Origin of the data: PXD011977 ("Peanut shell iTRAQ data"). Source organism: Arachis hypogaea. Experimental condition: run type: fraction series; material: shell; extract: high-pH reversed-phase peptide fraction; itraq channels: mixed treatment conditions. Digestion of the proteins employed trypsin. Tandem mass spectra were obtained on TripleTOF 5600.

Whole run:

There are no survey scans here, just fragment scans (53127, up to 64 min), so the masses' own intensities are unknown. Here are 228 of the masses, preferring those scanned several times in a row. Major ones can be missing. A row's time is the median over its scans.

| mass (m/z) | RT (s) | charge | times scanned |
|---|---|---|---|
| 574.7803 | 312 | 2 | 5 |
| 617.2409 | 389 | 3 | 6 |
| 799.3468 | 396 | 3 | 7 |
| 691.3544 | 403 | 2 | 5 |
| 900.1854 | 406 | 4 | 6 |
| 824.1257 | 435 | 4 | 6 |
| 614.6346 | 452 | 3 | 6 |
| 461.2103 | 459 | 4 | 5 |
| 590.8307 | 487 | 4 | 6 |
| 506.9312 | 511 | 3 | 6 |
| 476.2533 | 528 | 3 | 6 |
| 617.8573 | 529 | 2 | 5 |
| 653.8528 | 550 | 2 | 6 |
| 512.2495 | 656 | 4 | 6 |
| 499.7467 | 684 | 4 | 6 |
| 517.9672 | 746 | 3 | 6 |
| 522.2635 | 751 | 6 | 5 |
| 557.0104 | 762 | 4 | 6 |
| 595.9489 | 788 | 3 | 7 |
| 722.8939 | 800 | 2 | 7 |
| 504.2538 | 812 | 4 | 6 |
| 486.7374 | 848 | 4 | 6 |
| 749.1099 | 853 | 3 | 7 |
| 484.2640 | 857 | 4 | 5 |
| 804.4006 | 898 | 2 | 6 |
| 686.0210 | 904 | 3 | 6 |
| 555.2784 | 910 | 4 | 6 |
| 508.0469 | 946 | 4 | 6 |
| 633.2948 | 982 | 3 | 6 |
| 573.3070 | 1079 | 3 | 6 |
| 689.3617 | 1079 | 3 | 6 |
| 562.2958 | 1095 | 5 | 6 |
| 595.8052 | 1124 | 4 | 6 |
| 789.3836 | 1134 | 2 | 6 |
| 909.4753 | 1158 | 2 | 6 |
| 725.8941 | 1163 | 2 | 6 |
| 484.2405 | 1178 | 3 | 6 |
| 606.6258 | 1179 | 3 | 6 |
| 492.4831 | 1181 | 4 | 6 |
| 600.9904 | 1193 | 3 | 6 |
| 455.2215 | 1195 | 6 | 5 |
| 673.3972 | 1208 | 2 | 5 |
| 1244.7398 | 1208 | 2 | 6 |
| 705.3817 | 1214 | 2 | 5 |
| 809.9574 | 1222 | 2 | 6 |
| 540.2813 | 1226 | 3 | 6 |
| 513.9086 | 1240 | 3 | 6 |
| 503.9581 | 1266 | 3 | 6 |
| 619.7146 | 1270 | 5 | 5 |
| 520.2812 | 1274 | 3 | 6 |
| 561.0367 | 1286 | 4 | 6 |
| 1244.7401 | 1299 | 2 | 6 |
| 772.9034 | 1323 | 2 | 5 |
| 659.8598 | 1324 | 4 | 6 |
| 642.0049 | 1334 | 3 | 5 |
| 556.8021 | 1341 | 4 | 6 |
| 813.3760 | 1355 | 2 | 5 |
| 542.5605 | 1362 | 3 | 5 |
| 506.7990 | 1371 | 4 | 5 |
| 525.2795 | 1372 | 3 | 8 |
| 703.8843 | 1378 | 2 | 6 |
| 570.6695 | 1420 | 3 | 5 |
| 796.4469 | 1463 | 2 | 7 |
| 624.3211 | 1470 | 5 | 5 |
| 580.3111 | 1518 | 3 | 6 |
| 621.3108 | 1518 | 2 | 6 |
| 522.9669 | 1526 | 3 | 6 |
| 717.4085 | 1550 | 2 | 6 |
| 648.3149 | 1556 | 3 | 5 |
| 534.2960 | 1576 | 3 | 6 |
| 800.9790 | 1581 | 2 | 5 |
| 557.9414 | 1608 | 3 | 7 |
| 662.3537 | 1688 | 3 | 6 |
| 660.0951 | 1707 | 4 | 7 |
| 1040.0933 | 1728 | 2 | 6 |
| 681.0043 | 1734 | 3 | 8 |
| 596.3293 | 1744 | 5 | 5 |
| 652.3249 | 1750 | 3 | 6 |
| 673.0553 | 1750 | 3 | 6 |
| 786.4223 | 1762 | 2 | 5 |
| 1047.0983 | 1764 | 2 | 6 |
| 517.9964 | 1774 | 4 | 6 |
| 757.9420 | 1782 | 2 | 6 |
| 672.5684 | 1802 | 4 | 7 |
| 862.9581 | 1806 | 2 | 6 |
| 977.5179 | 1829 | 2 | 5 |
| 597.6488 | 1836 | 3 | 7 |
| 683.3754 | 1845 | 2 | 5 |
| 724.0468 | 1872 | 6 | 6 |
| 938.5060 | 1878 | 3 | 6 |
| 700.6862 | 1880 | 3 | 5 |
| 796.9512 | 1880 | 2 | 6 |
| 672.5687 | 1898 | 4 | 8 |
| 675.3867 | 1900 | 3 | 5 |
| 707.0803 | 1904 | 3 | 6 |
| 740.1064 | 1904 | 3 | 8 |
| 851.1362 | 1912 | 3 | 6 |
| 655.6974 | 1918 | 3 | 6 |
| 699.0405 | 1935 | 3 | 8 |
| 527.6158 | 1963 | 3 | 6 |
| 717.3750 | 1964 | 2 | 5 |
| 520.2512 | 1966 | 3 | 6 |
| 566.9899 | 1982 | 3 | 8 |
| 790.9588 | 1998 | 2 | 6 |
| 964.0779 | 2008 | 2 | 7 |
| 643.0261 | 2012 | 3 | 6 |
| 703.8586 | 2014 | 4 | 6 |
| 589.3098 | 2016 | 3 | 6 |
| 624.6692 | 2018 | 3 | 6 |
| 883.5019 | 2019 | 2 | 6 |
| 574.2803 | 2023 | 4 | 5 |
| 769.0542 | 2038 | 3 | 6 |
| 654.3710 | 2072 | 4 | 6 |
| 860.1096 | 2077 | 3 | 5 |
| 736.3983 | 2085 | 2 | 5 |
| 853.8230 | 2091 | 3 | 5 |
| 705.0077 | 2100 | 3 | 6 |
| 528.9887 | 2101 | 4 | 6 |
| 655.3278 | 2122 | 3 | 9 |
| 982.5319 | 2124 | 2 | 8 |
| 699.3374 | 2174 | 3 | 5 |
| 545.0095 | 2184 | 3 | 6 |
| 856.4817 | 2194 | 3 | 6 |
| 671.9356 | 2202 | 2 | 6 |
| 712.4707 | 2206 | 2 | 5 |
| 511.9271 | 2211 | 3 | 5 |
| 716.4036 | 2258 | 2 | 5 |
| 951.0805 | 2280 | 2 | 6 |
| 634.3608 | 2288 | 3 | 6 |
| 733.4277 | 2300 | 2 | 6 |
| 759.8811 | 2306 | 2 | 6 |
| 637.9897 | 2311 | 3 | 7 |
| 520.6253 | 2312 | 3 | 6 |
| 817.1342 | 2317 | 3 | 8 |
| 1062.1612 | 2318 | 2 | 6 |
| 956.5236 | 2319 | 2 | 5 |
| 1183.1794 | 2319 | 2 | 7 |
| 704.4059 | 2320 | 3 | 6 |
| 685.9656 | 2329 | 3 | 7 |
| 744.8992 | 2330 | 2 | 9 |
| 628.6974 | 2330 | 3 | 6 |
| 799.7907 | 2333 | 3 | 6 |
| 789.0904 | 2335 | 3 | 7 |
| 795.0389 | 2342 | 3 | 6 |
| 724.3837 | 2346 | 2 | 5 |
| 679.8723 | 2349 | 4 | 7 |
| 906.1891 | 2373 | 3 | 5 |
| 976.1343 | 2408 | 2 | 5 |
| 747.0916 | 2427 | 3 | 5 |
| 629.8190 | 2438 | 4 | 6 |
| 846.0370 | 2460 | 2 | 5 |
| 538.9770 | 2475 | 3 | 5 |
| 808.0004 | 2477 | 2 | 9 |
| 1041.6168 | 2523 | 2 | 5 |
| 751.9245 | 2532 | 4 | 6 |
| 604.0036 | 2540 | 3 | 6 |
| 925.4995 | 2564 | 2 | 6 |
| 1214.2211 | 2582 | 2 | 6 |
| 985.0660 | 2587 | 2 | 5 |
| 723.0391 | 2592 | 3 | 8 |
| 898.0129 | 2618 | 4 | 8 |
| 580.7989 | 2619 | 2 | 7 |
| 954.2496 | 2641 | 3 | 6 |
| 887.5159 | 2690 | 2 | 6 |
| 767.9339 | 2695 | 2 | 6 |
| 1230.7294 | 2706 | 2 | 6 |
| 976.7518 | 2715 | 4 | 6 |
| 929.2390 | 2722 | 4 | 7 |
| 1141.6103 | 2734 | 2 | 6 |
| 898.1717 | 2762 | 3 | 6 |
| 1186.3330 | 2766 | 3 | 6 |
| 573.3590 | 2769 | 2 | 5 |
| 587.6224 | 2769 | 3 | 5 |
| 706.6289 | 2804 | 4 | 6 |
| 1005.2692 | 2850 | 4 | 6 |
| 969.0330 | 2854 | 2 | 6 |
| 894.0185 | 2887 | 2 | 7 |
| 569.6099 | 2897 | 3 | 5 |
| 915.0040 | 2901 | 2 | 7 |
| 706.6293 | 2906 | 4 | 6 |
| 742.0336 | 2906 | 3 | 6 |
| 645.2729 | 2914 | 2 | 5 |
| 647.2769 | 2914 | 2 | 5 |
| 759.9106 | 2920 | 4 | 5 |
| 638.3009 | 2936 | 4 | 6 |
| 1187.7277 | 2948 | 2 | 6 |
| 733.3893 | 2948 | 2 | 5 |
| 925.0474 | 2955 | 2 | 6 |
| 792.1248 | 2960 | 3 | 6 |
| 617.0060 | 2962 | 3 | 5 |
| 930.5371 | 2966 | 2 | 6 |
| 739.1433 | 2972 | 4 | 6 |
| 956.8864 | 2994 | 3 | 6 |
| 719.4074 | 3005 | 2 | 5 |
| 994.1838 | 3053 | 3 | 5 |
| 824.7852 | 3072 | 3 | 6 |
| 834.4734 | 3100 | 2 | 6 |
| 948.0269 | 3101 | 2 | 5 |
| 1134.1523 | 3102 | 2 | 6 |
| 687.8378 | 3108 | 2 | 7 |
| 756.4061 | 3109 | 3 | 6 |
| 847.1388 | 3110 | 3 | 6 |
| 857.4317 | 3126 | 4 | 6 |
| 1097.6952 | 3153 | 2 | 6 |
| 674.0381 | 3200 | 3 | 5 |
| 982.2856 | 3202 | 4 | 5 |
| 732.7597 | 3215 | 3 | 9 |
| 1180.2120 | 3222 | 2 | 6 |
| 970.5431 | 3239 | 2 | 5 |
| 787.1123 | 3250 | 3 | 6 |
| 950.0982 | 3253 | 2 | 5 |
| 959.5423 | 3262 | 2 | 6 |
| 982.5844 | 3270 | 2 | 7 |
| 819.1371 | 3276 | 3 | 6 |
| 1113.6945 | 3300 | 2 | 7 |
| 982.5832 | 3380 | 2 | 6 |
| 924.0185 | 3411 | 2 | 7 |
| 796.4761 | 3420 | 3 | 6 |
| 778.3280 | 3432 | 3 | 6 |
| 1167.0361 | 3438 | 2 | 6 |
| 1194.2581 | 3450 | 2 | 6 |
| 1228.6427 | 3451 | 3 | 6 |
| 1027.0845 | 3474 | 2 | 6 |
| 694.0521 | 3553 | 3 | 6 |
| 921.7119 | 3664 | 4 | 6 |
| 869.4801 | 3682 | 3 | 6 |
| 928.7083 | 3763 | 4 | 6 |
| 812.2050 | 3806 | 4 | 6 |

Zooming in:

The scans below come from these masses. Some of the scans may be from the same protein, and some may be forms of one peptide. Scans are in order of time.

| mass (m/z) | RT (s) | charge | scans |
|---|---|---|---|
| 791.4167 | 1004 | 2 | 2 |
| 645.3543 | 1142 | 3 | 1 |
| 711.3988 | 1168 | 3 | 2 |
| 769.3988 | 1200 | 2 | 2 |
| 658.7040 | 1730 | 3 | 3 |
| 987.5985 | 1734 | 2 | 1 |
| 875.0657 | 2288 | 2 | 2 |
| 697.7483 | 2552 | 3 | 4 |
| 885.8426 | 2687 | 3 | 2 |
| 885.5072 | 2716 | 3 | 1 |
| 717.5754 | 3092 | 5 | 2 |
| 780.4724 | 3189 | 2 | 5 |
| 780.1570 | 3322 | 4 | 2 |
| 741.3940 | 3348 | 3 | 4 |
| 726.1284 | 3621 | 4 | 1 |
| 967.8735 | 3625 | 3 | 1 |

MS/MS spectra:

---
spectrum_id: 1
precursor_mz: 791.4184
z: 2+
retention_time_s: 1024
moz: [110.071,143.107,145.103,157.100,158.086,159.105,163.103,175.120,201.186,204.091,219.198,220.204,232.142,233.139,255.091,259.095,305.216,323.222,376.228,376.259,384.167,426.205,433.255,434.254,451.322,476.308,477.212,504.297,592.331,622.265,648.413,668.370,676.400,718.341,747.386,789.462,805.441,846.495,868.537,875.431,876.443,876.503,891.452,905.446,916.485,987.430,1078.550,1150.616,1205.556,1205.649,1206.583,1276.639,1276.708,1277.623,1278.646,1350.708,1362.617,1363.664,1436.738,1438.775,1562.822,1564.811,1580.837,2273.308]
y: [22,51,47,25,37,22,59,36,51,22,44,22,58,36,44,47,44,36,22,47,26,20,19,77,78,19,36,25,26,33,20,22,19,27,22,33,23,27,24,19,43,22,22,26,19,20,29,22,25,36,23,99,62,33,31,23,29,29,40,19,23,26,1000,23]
Proposed sequence: [+304.2054]-AGATAIGLSGMDGR with an M+1 precursor
ID confidence: more likely than not
Peak identities: 175.120 is y_1, 232.142 is y_2, 622.265 is y_6, 905.446 is y_9, 676.400 is b_5, 789.462 is b_6, 846.495 is b_7, 476.308 is a_3, 1580.837 is precursor, 305.216 is tag ion

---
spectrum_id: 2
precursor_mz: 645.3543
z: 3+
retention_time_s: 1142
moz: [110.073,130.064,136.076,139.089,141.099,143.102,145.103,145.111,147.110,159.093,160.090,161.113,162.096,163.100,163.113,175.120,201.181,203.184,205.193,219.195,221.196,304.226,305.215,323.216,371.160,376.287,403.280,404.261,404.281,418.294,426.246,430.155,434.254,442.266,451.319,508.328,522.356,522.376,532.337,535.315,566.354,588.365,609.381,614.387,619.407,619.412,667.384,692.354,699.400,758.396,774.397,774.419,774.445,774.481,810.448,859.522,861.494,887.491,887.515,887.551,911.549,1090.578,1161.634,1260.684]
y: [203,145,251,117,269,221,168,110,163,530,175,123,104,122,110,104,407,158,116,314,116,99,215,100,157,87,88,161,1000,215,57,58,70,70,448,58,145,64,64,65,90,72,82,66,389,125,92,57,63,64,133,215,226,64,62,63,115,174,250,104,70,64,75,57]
Proposed sequence: [+304.2054]-VPSGEIWAGNPAK[+304.2054]
ID confidence: almost certain
Peak identities: 451.319 is y_1, 522.356 is y_2, 619.407 is y_3, 404.281 is b_1, 588.365 is b_3, 774.419 is b_5, 887.515 is b_6, 376.287 is a_1, 859.522 is a_6, 159.093 is imm. W, 305.215 is tag ion

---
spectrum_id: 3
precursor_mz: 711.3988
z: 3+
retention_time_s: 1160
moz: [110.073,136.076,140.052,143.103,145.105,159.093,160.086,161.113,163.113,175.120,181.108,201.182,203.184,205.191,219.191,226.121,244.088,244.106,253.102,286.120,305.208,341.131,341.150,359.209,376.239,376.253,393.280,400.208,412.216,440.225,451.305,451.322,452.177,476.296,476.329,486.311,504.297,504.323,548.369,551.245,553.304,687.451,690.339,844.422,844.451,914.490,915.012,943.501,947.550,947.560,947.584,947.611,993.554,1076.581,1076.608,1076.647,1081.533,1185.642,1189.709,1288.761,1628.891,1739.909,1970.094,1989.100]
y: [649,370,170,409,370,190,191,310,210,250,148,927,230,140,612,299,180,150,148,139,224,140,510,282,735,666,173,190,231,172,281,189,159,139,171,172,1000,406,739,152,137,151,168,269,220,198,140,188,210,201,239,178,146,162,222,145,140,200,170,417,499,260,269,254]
Proposed sequence: [+304.2054]-AQPQDVIEGWRPK[+304.2054]
ID confidence: almost certain
Peak identities: 451.322 is y_1, 548.369 is y_2, 947.584 is y_5, 1076.608 is y_6, 1189.709 is y_7, 1288.761 is y_8, 1628.891 is y_11, 376.253 is b_1, 844.451 is b_5, 943.501 is b_6, 1185.642 is b_8, 687.451 is y_3-NH3, 1739.909 is y_12-NH3, 400.208 is internal GWR, 159.093 is imm. W

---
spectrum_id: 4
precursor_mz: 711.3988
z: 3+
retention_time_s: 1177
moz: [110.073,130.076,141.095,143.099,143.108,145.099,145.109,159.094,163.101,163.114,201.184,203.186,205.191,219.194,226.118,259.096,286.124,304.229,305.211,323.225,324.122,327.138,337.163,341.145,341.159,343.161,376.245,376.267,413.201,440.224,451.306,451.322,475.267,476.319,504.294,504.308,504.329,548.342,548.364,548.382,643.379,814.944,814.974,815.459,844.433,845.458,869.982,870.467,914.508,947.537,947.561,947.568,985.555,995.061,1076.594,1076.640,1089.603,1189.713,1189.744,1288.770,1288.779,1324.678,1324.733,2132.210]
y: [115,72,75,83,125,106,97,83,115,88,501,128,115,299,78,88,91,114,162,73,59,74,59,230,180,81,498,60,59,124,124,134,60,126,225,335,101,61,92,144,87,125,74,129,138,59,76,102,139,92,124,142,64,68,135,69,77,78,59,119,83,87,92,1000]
The same precursor as scan 3 and at about the same time. Shared peaks include scan 3's b_1, b_5, y_1, y_2, y_5, y_7 and y_8.
Proposed sequence: [+304.2054]-AQPQDVIEGWRPK[+304.2054]
ID confidence: almost certain
Peak identities: 451.322 is y_1, 548.364 is y_2, 947.568 is y_5, 1189.713 is y_7, 1288.770 is y_8, 814.944 is y_11++, 376.245 is b_1, 504.308 is b_2, 844.433 is b_5, 869.982 is y_12-H2O++, 870.467 is y_12-NH3++, 476.319 is a_2, 2132.210 is precursor, 341.145 is internal PQD, 343.161 is internal QDV, 159.094 is imm. W, 305.211 is tag ion

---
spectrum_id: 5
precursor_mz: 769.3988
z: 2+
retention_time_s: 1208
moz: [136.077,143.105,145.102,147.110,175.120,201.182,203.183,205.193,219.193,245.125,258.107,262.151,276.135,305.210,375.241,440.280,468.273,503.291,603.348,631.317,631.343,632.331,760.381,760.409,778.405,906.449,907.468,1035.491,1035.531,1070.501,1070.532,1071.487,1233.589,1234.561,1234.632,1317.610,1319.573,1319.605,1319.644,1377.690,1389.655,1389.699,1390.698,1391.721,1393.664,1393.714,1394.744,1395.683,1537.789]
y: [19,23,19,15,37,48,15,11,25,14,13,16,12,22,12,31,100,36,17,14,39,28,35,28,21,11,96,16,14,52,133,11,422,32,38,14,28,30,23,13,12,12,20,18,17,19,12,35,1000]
Proposed sequence: [+304.2054]-YYFQEQLSR
ID confidence: almost certain
Peak identities: 175.120 is y_1, 262.151 is y_2, 375.241 is y_3, 503.291 is y_4, 632.331 is y_5, 760.381 is y_6, 907.468 is y_7, 1070.532 is y_8, 468.273 is b_1, 631.343 is b_2, 778.405 is b_3, 906.449 is b_4, 1035.491 is b_5, 245.125 is y_2-NH3, 440.280 is a_1, 603.348 is a_2, 760.409 is precursor-H2O++, 1537.789 is precursor, 136.077 is imm. Y, 305.210 is tag ion

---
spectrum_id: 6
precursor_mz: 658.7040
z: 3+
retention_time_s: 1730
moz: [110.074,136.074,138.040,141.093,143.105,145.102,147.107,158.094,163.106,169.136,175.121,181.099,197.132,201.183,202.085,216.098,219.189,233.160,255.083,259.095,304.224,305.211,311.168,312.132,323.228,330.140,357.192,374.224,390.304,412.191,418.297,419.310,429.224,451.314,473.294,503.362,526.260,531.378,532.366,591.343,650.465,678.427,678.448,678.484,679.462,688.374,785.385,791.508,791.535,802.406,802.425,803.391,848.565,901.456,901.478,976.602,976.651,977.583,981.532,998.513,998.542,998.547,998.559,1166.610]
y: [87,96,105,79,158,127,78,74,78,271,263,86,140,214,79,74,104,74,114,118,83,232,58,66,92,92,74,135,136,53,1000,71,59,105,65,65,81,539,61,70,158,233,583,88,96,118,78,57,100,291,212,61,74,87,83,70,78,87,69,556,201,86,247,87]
Proposed sequence: [+304.2054]-IIFIGQPVNSQVAQR
ID confidence: almost certain
Peak identities: 175.121 is y_1, 688.374 is y_6, 802.425 is y_7, 901.478 is y_8, 998.542 is y_9, 418.297 is b_1, 531.378 is b_2, 678.448 is b_3, 791.535 is b_4, 848.565 is b_5, 976.602 is b_6, 158.094 is y_1-NH3, 357.192 is y_3-NH3, 785.385 is y_7-NH3, 1166.610 is y_11-NH3, 390.304 is a_1, 650.465 is a_3, 216.098 is internal SQ, 312.132 is internal NSQ-H2O, 330.140 is internal NSQ, 526.260 is internal PVNSQ, 305.211 is tag ion

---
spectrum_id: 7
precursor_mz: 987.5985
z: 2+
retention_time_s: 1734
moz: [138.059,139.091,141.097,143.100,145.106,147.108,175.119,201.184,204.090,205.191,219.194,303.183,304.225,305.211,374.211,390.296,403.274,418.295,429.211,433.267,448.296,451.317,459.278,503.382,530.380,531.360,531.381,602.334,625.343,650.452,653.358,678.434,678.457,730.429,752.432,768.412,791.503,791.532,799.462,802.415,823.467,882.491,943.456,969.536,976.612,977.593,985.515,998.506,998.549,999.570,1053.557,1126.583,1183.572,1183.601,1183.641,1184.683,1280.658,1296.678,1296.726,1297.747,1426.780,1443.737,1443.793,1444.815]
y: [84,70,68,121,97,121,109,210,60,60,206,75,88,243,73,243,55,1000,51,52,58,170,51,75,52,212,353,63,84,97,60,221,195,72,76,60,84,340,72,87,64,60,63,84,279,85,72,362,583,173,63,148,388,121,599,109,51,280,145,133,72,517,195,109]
Same neutral mass as scan 6, at another charge and at about the same time. Shared peaks include scan 6's b_1, b_2, b_3, b_4, b_6, y_1, y_7 and y_9.
Proposed sequence: [+304.2054]-IIFIGQPVNSQVAQR
ID confidence: almost certain
Peak identities: 175.119 is y_1, 303.183 is y_2, 374.211 is y_3, 802.415 is y_7, 998.549 is y_9, 1126.583 is y_10, 1183.601 is y_11, 1296.678 is y_12, 1443.793 is y_13, 418.295 is b_1, 531.381 is b_2, 678.457 is b_3, 791.532 is b_4, 976.612 is b_6, 390.296 is a_1, 503.382 is a_2, 650.452 is a_3, 429.211 is internal VNSQ, 305.211 is tag ion

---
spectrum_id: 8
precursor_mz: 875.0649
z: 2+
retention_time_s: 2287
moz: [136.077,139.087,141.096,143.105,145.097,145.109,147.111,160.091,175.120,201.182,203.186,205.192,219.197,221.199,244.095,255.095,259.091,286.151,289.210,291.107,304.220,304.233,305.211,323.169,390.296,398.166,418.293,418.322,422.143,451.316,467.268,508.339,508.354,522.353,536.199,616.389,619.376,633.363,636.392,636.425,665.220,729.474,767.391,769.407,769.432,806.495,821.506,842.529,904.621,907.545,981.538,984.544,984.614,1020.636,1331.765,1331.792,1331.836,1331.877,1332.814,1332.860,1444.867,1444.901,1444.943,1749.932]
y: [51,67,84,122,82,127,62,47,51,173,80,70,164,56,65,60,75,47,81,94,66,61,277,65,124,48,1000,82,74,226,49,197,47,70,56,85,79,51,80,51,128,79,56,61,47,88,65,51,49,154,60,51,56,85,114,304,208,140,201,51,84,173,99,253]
Proposed sequence: [+304.2054]-LPTLLTGLQGK[+304.2054]
ID confidence: almost certain
Peak identities: 451.316 is y_1, 508.339 is y_2, 636.392 is y_3, 806.495 is y_5, 907.545 is y_6, 1020.636 is y_7, 1331.836 is y_10, 418.293 is b_1, 616.389 is b_3, 729.474 is b_4, 619.376 is y_3-NH3, 390.296 is a_1, 305.211 is tag ion

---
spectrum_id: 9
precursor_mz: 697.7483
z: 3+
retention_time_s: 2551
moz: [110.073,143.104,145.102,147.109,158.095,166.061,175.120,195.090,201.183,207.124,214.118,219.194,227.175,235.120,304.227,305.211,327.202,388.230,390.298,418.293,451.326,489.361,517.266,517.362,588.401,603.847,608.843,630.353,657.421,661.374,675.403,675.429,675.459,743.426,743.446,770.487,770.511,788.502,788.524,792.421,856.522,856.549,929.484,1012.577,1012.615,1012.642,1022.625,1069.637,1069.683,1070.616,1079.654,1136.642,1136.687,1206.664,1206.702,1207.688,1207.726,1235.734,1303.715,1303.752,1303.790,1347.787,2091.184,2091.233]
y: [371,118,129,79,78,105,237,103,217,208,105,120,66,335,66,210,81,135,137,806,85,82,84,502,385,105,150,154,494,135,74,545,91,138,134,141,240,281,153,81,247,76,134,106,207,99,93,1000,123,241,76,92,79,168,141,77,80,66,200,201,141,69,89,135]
Proposed sequence: [+304.2054]-LVASLPHGGVLLLENVR
ID confidence: almost certain
Peak identities: 175.120 is y_1, 388.230 is y_3, 517.266 is y_4, 630.353 is y_5, 743.446 is y_6, 856.522 is y_7, 1012.615 is y_9, 1069.637 is y_10, 1206.702 is y_11, 603.847 is y_11++, 1303.752 is y_12, 418.293 is b_1, 517.362 is b_2, 588.401 is b_3, 675.429 is b_4, 788.524 is b_5, 1022.625 is b_7, 1079.654 is b_8, 1136.687 is b_9, 1235.734 is b_10, 158.095 is y_1-NH3, 743.426 is y_14-H2O++, 657.421 is b_4-H2O, 770.511 is b_5-H2O, 390.298 is a_1, 489.361 is a_2, 207.124 is internal PH-CO, 214.118 is internal NV, 227.175 is internal LL, 235.120 is internal PH, 327.202 is internal GGVL, 110.073 is imm. H, 305.211 is tag ion

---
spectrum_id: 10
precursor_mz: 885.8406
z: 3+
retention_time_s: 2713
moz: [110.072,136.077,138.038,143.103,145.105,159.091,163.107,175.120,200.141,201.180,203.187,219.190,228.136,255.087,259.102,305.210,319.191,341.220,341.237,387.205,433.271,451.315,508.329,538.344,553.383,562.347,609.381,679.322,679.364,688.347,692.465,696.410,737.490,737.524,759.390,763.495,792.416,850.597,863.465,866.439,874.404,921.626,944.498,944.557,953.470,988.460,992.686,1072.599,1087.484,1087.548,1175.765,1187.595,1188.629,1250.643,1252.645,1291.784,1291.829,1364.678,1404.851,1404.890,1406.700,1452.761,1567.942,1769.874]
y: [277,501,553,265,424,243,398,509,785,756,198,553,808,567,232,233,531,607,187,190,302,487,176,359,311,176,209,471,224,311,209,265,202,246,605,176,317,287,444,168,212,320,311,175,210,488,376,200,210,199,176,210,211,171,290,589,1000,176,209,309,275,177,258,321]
Proposed sequence: [+304.2054]-K[+304.2054]LAALADLYVNDAFGTAHR with an M+1 precursor
ID confidence: highly likely
Lower-ranked matches: [+304.2054]-K[+304.2054]LAALADLYVN[+0.9840]DAFGTAHR [less likely]
Peak identities (best match): 175.120 is y_1, 688.347 is y_6, 759.390 is y_7, 874.404 is y_8, 988.460 is y_9, 1087.548 is y_10, 737.524 is b_1, 850.597 is b_2, 921.626 is b_3, 992.686 is b_4, 553.383 is b_5++, 1291.829 is b_7, 1404.890 is b_8, 1567.942 is b_9, 110.072 is imm. H, 136.077 is imm. Y

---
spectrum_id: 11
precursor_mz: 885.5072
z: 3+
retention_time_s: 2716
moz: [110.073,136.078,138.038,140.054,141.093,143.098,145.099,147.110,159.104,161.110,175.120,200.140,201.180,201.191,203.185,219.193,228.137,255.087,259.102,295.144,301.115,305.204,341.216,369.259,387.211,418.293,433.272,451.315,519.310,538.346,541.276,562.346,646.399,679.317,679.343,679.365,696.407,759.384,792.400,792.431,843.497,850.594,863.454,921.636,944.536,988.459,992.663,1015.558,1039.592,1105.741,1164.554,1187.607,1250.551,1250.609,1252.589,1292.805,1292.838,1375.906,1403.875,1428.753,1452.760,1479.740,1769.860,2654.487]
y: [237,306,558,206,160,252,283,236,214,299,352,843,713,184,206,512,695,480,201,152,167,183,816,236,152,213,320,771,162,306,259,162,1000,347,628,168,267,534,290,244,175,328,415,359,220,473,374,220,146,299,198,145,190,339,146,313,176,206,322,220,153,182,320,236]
Proposed sequence: [+304.2054]-K[+304.2054]LAALADLYVNDAFGTAHR
ID confidence: almost certain
Peak identities: 175.120 is y_1, 541.276 is y_5, 759.384 is y_7, 988.459 is y_9, 1250.609 is y_11, 369.259 is b_1++, 850.594 is b_2, 921.636 is b_3, 992.663 is b_4, 1105.741 is b_5, 2654.487 is precursor, 301.115 is internal NDA, 110.073 is imm. H, 136.078 is imm. Y

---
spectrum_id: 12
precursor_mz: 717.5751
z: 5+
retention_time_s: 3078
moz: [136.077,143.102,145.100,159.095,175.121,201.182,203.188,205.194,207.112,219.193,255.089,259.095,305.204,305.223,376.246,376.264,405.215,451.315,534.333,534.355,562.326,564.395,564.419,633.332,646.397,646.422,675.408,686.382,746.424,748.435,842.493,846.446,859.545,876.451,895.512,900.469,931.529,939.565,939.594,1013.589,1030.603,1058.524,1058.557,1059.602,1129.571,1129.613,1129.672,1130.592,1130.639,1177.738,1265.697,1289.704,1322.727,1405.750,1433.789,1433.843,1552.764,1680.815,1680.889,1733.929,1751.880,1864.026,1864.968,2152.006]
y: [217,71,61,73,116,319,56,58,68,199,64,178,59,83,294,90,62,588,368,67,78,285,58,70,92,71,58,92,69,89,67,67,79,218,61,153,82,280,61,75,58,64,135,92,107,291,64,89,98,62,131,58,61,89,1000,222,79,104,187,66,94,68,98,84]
Proposed sequence: [+304.2054]-SK[+304.2054]DPNDGTEQALLSELSSFNDYLK[+304.2054]
ID confidence: highly likely
Peak identities: 451.315 is y_1, 564.395 is y_2, 842.493 is y_4, 939.565 is b_3, 1265.697 is b_6, 1322.727 is b_7, 1680.889 is b_10, 1751.880 is b_11, 876.451 is b_11++, 1864.968 is b_12, 1405.750 is b_8-H2O, 136.077 is imm. Y

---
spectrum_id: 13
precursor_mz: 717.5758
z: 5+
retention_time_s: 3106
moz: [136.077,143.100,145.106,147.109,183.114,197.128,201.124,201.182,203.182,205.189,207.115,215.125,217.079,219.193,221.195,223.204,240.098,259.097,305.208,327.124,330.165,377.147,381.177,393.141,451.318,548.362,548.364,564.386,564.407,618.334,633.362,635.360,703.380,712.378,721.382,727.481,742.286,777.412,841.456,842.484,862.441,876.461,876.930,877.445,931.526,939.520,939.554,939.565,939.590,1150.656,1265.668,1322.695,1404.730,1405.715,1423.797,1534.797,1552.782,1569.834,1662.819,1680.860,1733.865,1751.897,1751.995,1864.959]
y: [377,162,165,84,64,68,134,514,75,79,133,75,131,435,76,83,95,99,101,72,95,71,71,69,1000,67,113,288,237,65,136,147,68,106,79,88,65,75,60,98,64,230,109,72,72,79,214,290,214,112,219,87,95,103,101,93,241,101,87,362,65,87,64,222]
Same precursor as scan 12 and at about the same time. Recurring here: that scan's b_3, b_10, b_11, b_11++, b_12, y_1, y_2 and y_4.
Proposed sequence: [+304.2054]-SK[+304.2054]DPNDGTEQALLSELSSFNDYLK[+304.2054]
ID confidence: almost certain
Peak identities: 451.318 is y_1, 564.407 is y_2, 842.484 is y_4, 939.565 is b_3, 1150.656 is b_5, 1265.668 is b_6, 633.362 is b_6++, 1322.695 is b_7, 712.378 is b_8++, 1552.782 is b_9, 1680.860 is b_10, 1751.897 is b_11, 876.461 is b_11++, 1864.959 is b_12, 939.520 is y_5-NH3, 703.380 is b_8-H2O++, 1534.797 is b_9-H2O, 1662.819 is b_10-H2O, 1733.865 is b_11-H2O, 201.124 is internal LS, 217.079 is internal SE, 330.165 is internal LSE, 393.141 is internal NDY, 136.077 is imm. Y

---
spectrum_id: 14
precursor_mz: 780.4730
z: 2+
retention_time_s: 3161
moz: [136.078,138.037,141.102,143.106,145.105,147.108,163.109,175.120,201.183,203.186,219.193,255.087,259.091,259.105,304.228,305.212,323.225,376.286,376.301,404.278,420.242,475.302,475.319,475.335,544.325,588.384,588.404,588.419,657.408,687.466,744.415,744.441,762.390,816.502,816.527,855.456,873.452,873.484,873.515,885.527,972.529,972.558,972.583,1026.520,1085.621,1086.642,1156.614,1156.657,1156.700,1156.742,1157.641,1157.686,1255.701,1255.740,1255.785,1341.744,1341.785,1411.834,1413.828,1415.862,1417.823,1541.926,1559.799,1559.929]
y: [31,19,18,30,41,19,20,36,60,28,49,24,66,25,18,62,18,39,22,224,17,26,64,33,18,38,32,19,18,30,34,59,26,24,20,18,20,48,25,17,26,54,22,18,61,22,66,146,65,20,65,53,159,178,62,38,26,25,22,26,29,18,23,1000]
Proposed sequence: [+304.2054]-VALVESLAGQIR
ID confidence: almost certain
Peak identities: 175.120 is y_1, 544.325 is y_5, 657.408 is y_6, 744.441 is y_7, 873.484 is y_8, 972.558 is y_9, 1085.621 is y_10, 1156.657 is y_11, 404.278 is b_1, 475.319 is b_2, 588.404 is b_3, 687.466 is b_4, 816.502 is b_5, 855.456 is y_8-H2O, 885.527 is b_6-H2O, 1255.701 is b_10-NH3, 376.286 is a_1, 305.212 is tag ion

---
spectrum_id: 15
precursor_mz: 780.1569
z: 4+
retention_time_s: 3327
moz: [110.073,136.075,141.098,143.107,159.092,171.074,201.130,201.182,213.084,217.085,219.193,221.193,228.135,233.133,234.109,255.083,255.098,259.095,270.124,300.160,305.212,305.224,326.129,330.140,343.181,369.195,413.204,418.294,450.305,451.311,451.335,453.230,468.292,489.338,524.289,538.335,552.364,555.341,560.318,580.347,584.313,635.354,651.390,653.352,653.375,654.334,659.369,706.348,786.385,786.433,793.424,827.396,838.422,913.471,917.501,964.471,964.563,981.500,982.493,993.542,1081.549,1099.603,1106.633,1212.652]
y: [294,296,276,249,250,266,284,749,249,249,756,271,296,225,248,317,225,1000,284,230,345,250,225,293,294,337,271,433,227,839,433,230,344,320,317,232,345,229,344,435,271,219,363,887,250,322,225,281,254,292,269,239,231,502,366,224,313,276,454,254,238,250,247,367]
Proposed sequence: [+304.2054]-YGQPYNIN[+0.9840]ADTVAGELAAALEAEK[+304.2054]
ID confidence: about even
Lower-ranked matches: [+304.2054]-YGQPYNINADTVAGELAAALEAEK[+304.2054] with an M+1 precursor [less likely]; [+304.2054]-YGQPYN[+0.9840]INADTVAGELAAALEAEK[+304.2054] [less likely]
Peak identities (best match): 451.311 is y_1, 651.390 is y_3, 964.563 is y_6, 1106.633 is y_8, 653.352 is b_3, 913.471 is b_5, 635.354 is b_3-H2O, 136.075 is imm. Y, 305.212 is tag ion

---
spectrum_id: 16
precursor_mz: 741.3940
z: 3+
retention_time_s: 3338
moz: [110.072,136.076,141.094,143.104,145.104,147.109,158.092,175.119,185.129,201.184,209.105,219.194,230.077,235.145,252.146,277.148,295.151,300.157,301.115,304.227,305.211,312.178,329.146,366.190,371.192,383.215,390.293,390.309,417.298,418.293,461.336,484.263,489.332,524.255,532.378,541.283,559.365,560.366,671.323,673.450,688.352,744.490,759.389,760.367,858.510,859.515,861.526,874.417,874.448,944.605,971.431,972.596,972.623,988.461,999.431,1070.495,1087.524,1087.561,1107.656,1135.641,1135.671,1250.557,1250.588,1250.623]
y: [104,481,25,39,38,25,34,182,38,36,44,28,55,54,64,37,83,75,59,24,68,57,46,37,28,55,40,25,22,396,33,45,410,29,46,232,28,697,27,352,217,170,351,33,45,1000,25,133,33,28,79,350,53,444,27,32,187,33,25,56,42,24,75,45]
Relative to scan 11, the neutral mass is about 432.34 Da lighter. Recurring here: scan 11's y_1, y_5, y_7, y_9 and y_11.
Proposed sequence: [+304.2054]-LAALADLYVNDAFGTAHR
ID confidence: almost certain
Peak identities: 175.119 is y_1, 312.178 is y_2, 383.215 is y_3, 484.263 is y_4, 541.283 is y_5, 688.352 is y_6, 759.389 is y_7, 874.417 is y_8, 988.461 is y_9, 1087.524 is y_10, 1250.588 is y_11, 418.293 is b_1, 489.332 is b_2, 560.366 is b_3, 673.450 is b_4, 744.490 is b_5, 859.515 is b_6, 972.596 is b_7, 1135.671 is b_8, 158.092 is y_1-NH3, 295.151 is y_2-NH3, 366.190 is y_3-NH3, 524.255 is y_5-NH3, 671.323 is y_6-NH3, 371.192 is y_7-H2O++, 971.431 is y_9-NH3, 1070.495 is y_10-NH3, 461.336 is a_2, 532.378 is a_3, 944.605 is a_7, 185.129 is internal AL, 209.105 is internal AH, 230.077 is internal ND, 300.157 is internal LAD, 301.115 is internal NDA, 329.146 is internal VND, 110.072 is imm. H, 136.076 is imm. Y, 305.211 is tag ion

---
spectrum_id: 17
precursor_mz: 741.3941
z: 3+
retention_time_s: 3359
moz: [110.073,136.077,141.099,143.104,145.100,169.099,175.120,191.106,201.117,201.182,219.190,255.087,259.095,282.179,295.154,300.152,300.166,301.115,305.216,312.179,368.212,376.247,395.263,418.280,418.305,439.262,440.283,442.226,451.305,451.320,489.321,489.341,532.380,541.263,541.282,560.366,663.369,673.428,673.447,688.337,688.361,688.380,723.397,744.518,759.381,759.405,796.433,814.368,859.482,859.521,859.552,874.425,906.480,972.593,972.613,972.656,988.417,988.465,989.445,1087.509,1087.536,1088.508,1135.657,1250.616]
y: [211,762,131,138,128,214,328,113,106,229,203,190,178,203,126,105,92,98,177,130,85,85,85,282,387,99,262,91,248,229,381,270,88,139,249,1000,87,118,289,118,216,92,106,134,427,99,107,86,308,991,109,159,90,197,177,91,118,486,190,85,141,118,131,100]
Same precursor as scan 16 and at about the same time. The peaks in common include scan 16's y_1, y_2, y_5, y_6, y_7, y_8, y_9 and y_10.
Proposed sequence: [+304.2054]-LAALADLYVNDAFGTAHR
ID confidence: almost certain
Peak identities: 175.120 is y_1, 312.179 is y_2, 541.282 is y_5, 688.361 is y_6, 759.381 is y_7, 874.425 is y_8, 988.465 is y_9, 1087.536 is y_10, 1250.616 is y_11, 489.341 is b_2, 560.366 is b_3, 673.447 is b_4, 859.521 is b_6, 972.613 is b_7, 1135.657 is b_8, 295.154 is y_2-NH3, 532.380 is a_3, 301.115 is internal NDA, 110.073 is imm. H, 136.077 is imm. Y, 305.216 is tag ion

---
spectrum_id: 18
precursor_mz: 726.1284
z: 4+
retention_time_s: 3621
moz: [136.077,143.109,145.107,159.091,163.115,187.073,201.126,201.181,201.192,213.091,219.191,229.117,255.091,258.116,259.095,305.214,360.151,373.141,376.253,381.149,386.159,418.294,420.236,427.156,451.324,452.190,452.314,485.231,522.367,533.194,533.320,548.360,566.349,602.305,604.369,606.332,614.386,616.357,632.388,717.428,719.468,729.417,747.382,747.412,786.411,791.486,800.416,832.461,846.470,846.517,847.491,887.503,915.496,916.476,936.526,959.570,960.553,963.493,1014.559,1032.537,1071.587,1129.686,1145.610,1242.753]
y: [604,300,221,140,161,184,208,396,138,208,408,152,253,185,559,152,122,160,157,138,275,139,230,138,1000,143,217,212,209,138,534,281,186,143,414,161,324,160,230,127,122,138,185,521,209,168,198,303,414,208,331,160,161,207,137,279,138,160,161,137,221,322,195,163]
Proposed sequence: [+304.2054]-DLVDVLLGIQEDAAMVDGEYK[+304.2054]
ID confidence: almost certain
Peak identities: 451.324 is y_1, 614.386 is y_2, 1014.559 is y_6, 420.236 is b_1, 533.320 is b_2, 632.388 is b_3, 747.412 is b_4, 959.570 is b_6, 1129.686 is b_8, 1242.753 is b_9, 963.493 is y_15-NH3++, 729.417 is b_4-H2O, 136.077 is imm. Y, 305.214 is tag ion

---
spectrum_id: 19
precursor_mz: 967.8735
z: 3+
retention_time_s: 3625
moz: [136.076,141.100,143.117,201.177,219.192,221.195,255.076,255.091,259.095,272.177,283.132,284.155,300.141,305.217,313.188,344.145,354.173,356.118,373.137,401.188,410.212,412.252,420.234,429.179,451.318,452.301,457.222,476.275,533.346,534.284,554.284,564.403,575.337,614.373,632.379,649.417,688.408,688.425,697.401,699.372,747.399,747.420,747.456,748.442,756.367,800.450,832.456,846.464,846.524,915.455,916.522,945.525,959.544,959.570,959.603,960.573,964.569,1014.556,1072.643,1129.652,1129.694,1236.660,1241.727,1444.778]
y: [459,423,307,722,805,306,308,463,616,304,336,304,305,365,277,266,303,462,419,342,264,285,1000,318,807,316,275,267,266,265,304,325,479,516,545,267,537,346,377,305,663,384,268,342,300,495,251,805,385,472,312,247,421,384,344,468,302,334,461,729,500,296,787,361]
Same neutral mass as scan 18, in a different charge state and at about the same time. Recurring here: that scan's b_1, b_4, b_6, b_8, y_1, y_2 and y_6.
Proposed sequence: [+304.2054]-DLVDVLLGIQEDAAMVDGEYK[+304.2054]
ID confidence: almost certain
Peak identities: 451.318 is y_1, 614.373 is y_2, 800.450 is y_4, 915.455 is y_5, 1014.556 is y_6, 420.234 is b_1, 747.420 is b_4, 959.570 is b_6, 1072.643 is b_7, 1129.694 is b_8, 373.137 is internal QED, 412.252 is internal LGIQ, 136.076 is imm. Y

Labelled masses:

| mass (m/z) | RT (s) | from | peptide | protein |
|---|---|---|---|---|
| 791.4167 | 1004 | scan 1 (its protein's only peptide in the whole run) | [+304.2054]-AGATAIGLSGMDGR with an M+1 precursor (uncertain) | acetylglutamate kinase (A0A444XYC4), if the peptide is right (rests on one peptide) |
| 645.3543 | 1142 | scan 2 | [+304.2054]-VPSGEIWAGNPAK[+304.2054] | Gamma carbonic anhydrase 1 (A0A444YWV3) |
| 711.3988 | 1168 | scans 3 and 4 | [+304.2054]-AQPQDVIEGWRPK[+304.2054] | GST N-terminal domain-containing protein (A0A445DQE6) |
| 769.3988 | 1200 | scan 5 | [+304.2054]-YYFQEQLSR | Gamma carbonic anhydrase 1 (A0A444YWV3) |
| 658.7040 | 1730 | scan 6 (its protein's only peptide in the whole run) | [+304.2054]-IIFIGQPVNSQVAQR | ATP-dependent Clp protease proteolytic subunit (A0A445A8R5) (rests on one peptide) |
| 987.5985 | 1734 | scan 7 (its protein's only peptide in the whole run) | [+304.2054]-IIFIGQPVNSQVAQR | ATP-dependent Clp protease proteolytic subunit (A0A445A8R5) (rests on one peptide) |
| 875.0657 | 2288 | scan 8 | [+304.2054]-LPTLLTGLQGK[+304.2054] | dynamin GTPase (A0A445AYL0) |
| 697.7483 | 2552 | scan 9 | [+304.2054]-LVASLPHGGVLLLENVR | Phosphoglycerate kinase (A0A444Y0K3) |
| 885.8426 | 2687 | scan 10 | [+304.2054]-K[+304.2054]LAALADLYVNDAFGTAHR with an M+1 precursor | Phosphoglycerate kinase (A0A444Y0K3) |
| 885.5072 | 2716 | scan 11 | [+304.2054]-K[+304.2054]LAALADLYVNDAFGTAHR | Phosphoglycerate kinase (A0A444Y0K3) |
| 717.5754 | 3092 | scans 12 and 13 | [+304.2054]-SK[+304.2054]DPNDGTEQALLSELSSFNDYLK[+304.2054] | GST N-terminal domain-containing protein (A0A445DQE6) |
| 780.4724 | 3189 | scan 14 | [+304.2054]-VALVESLAGQIR | dynamin GTPase (A0A445AYL0) |
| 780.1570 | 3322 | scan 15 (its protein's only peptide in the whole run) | [+304.2054]-YGQPYNIN[+0.9840]ADTVAGELAAALEAEK[+304.2054] (uncertain) | acetylglutamate kinase (A0A444XYC4) (rests on one peptide) |
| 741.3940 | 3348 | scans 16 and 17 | [+304.2054]-LAALADLYVNDAFGTAHR | Phosphoglycerate kinase (A0A444Y0K3) |
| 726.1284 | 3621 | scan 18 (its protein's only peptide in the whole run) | [+304.2054]-DLVDVLLGIQEDAAMVDGEYK[+304.2054] | Cytochrome P450 (A0A444XFG4) (rests on one peptide) |
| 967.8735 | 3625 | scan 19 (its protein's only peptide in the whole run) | [+304.2054]-DLVDVLLGIQEDAAMVDGEYK[+304.2054] | Cytochrome P450 (A0A444XFG4) (rests on one peptide) |

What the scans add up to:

- Scans 2 and 5: 2 peptides of Gamma carbonic anhydrase 1 (Ahy_B06g086132, A0A444YWV3). These scans cover residues 33-41 and 175-187 of its 273 residues.
- Scans 3, 4, 12 and 13: 2 peptides of GST N-terminal domain-containing protein (Ahy_A03g011327, A0A445DQE6). These scans cover residues 163-186 and 248-260 of its 263 residues.
- Scans 8 and 14: 2 peptides of dynamin GTPase (Ahy_B01g056286, A0A445AYL0). These scans cover residues 286-297 and 304-314 of its 914 residues.
- Scans 9, 10, 11, 16 and 17: 3 peptides of Phosphoglycerate kinase (Ahy_B08g090730, A0A444Y0K3). These scans cover residues 188-204 and 219-237 of its 488 residues.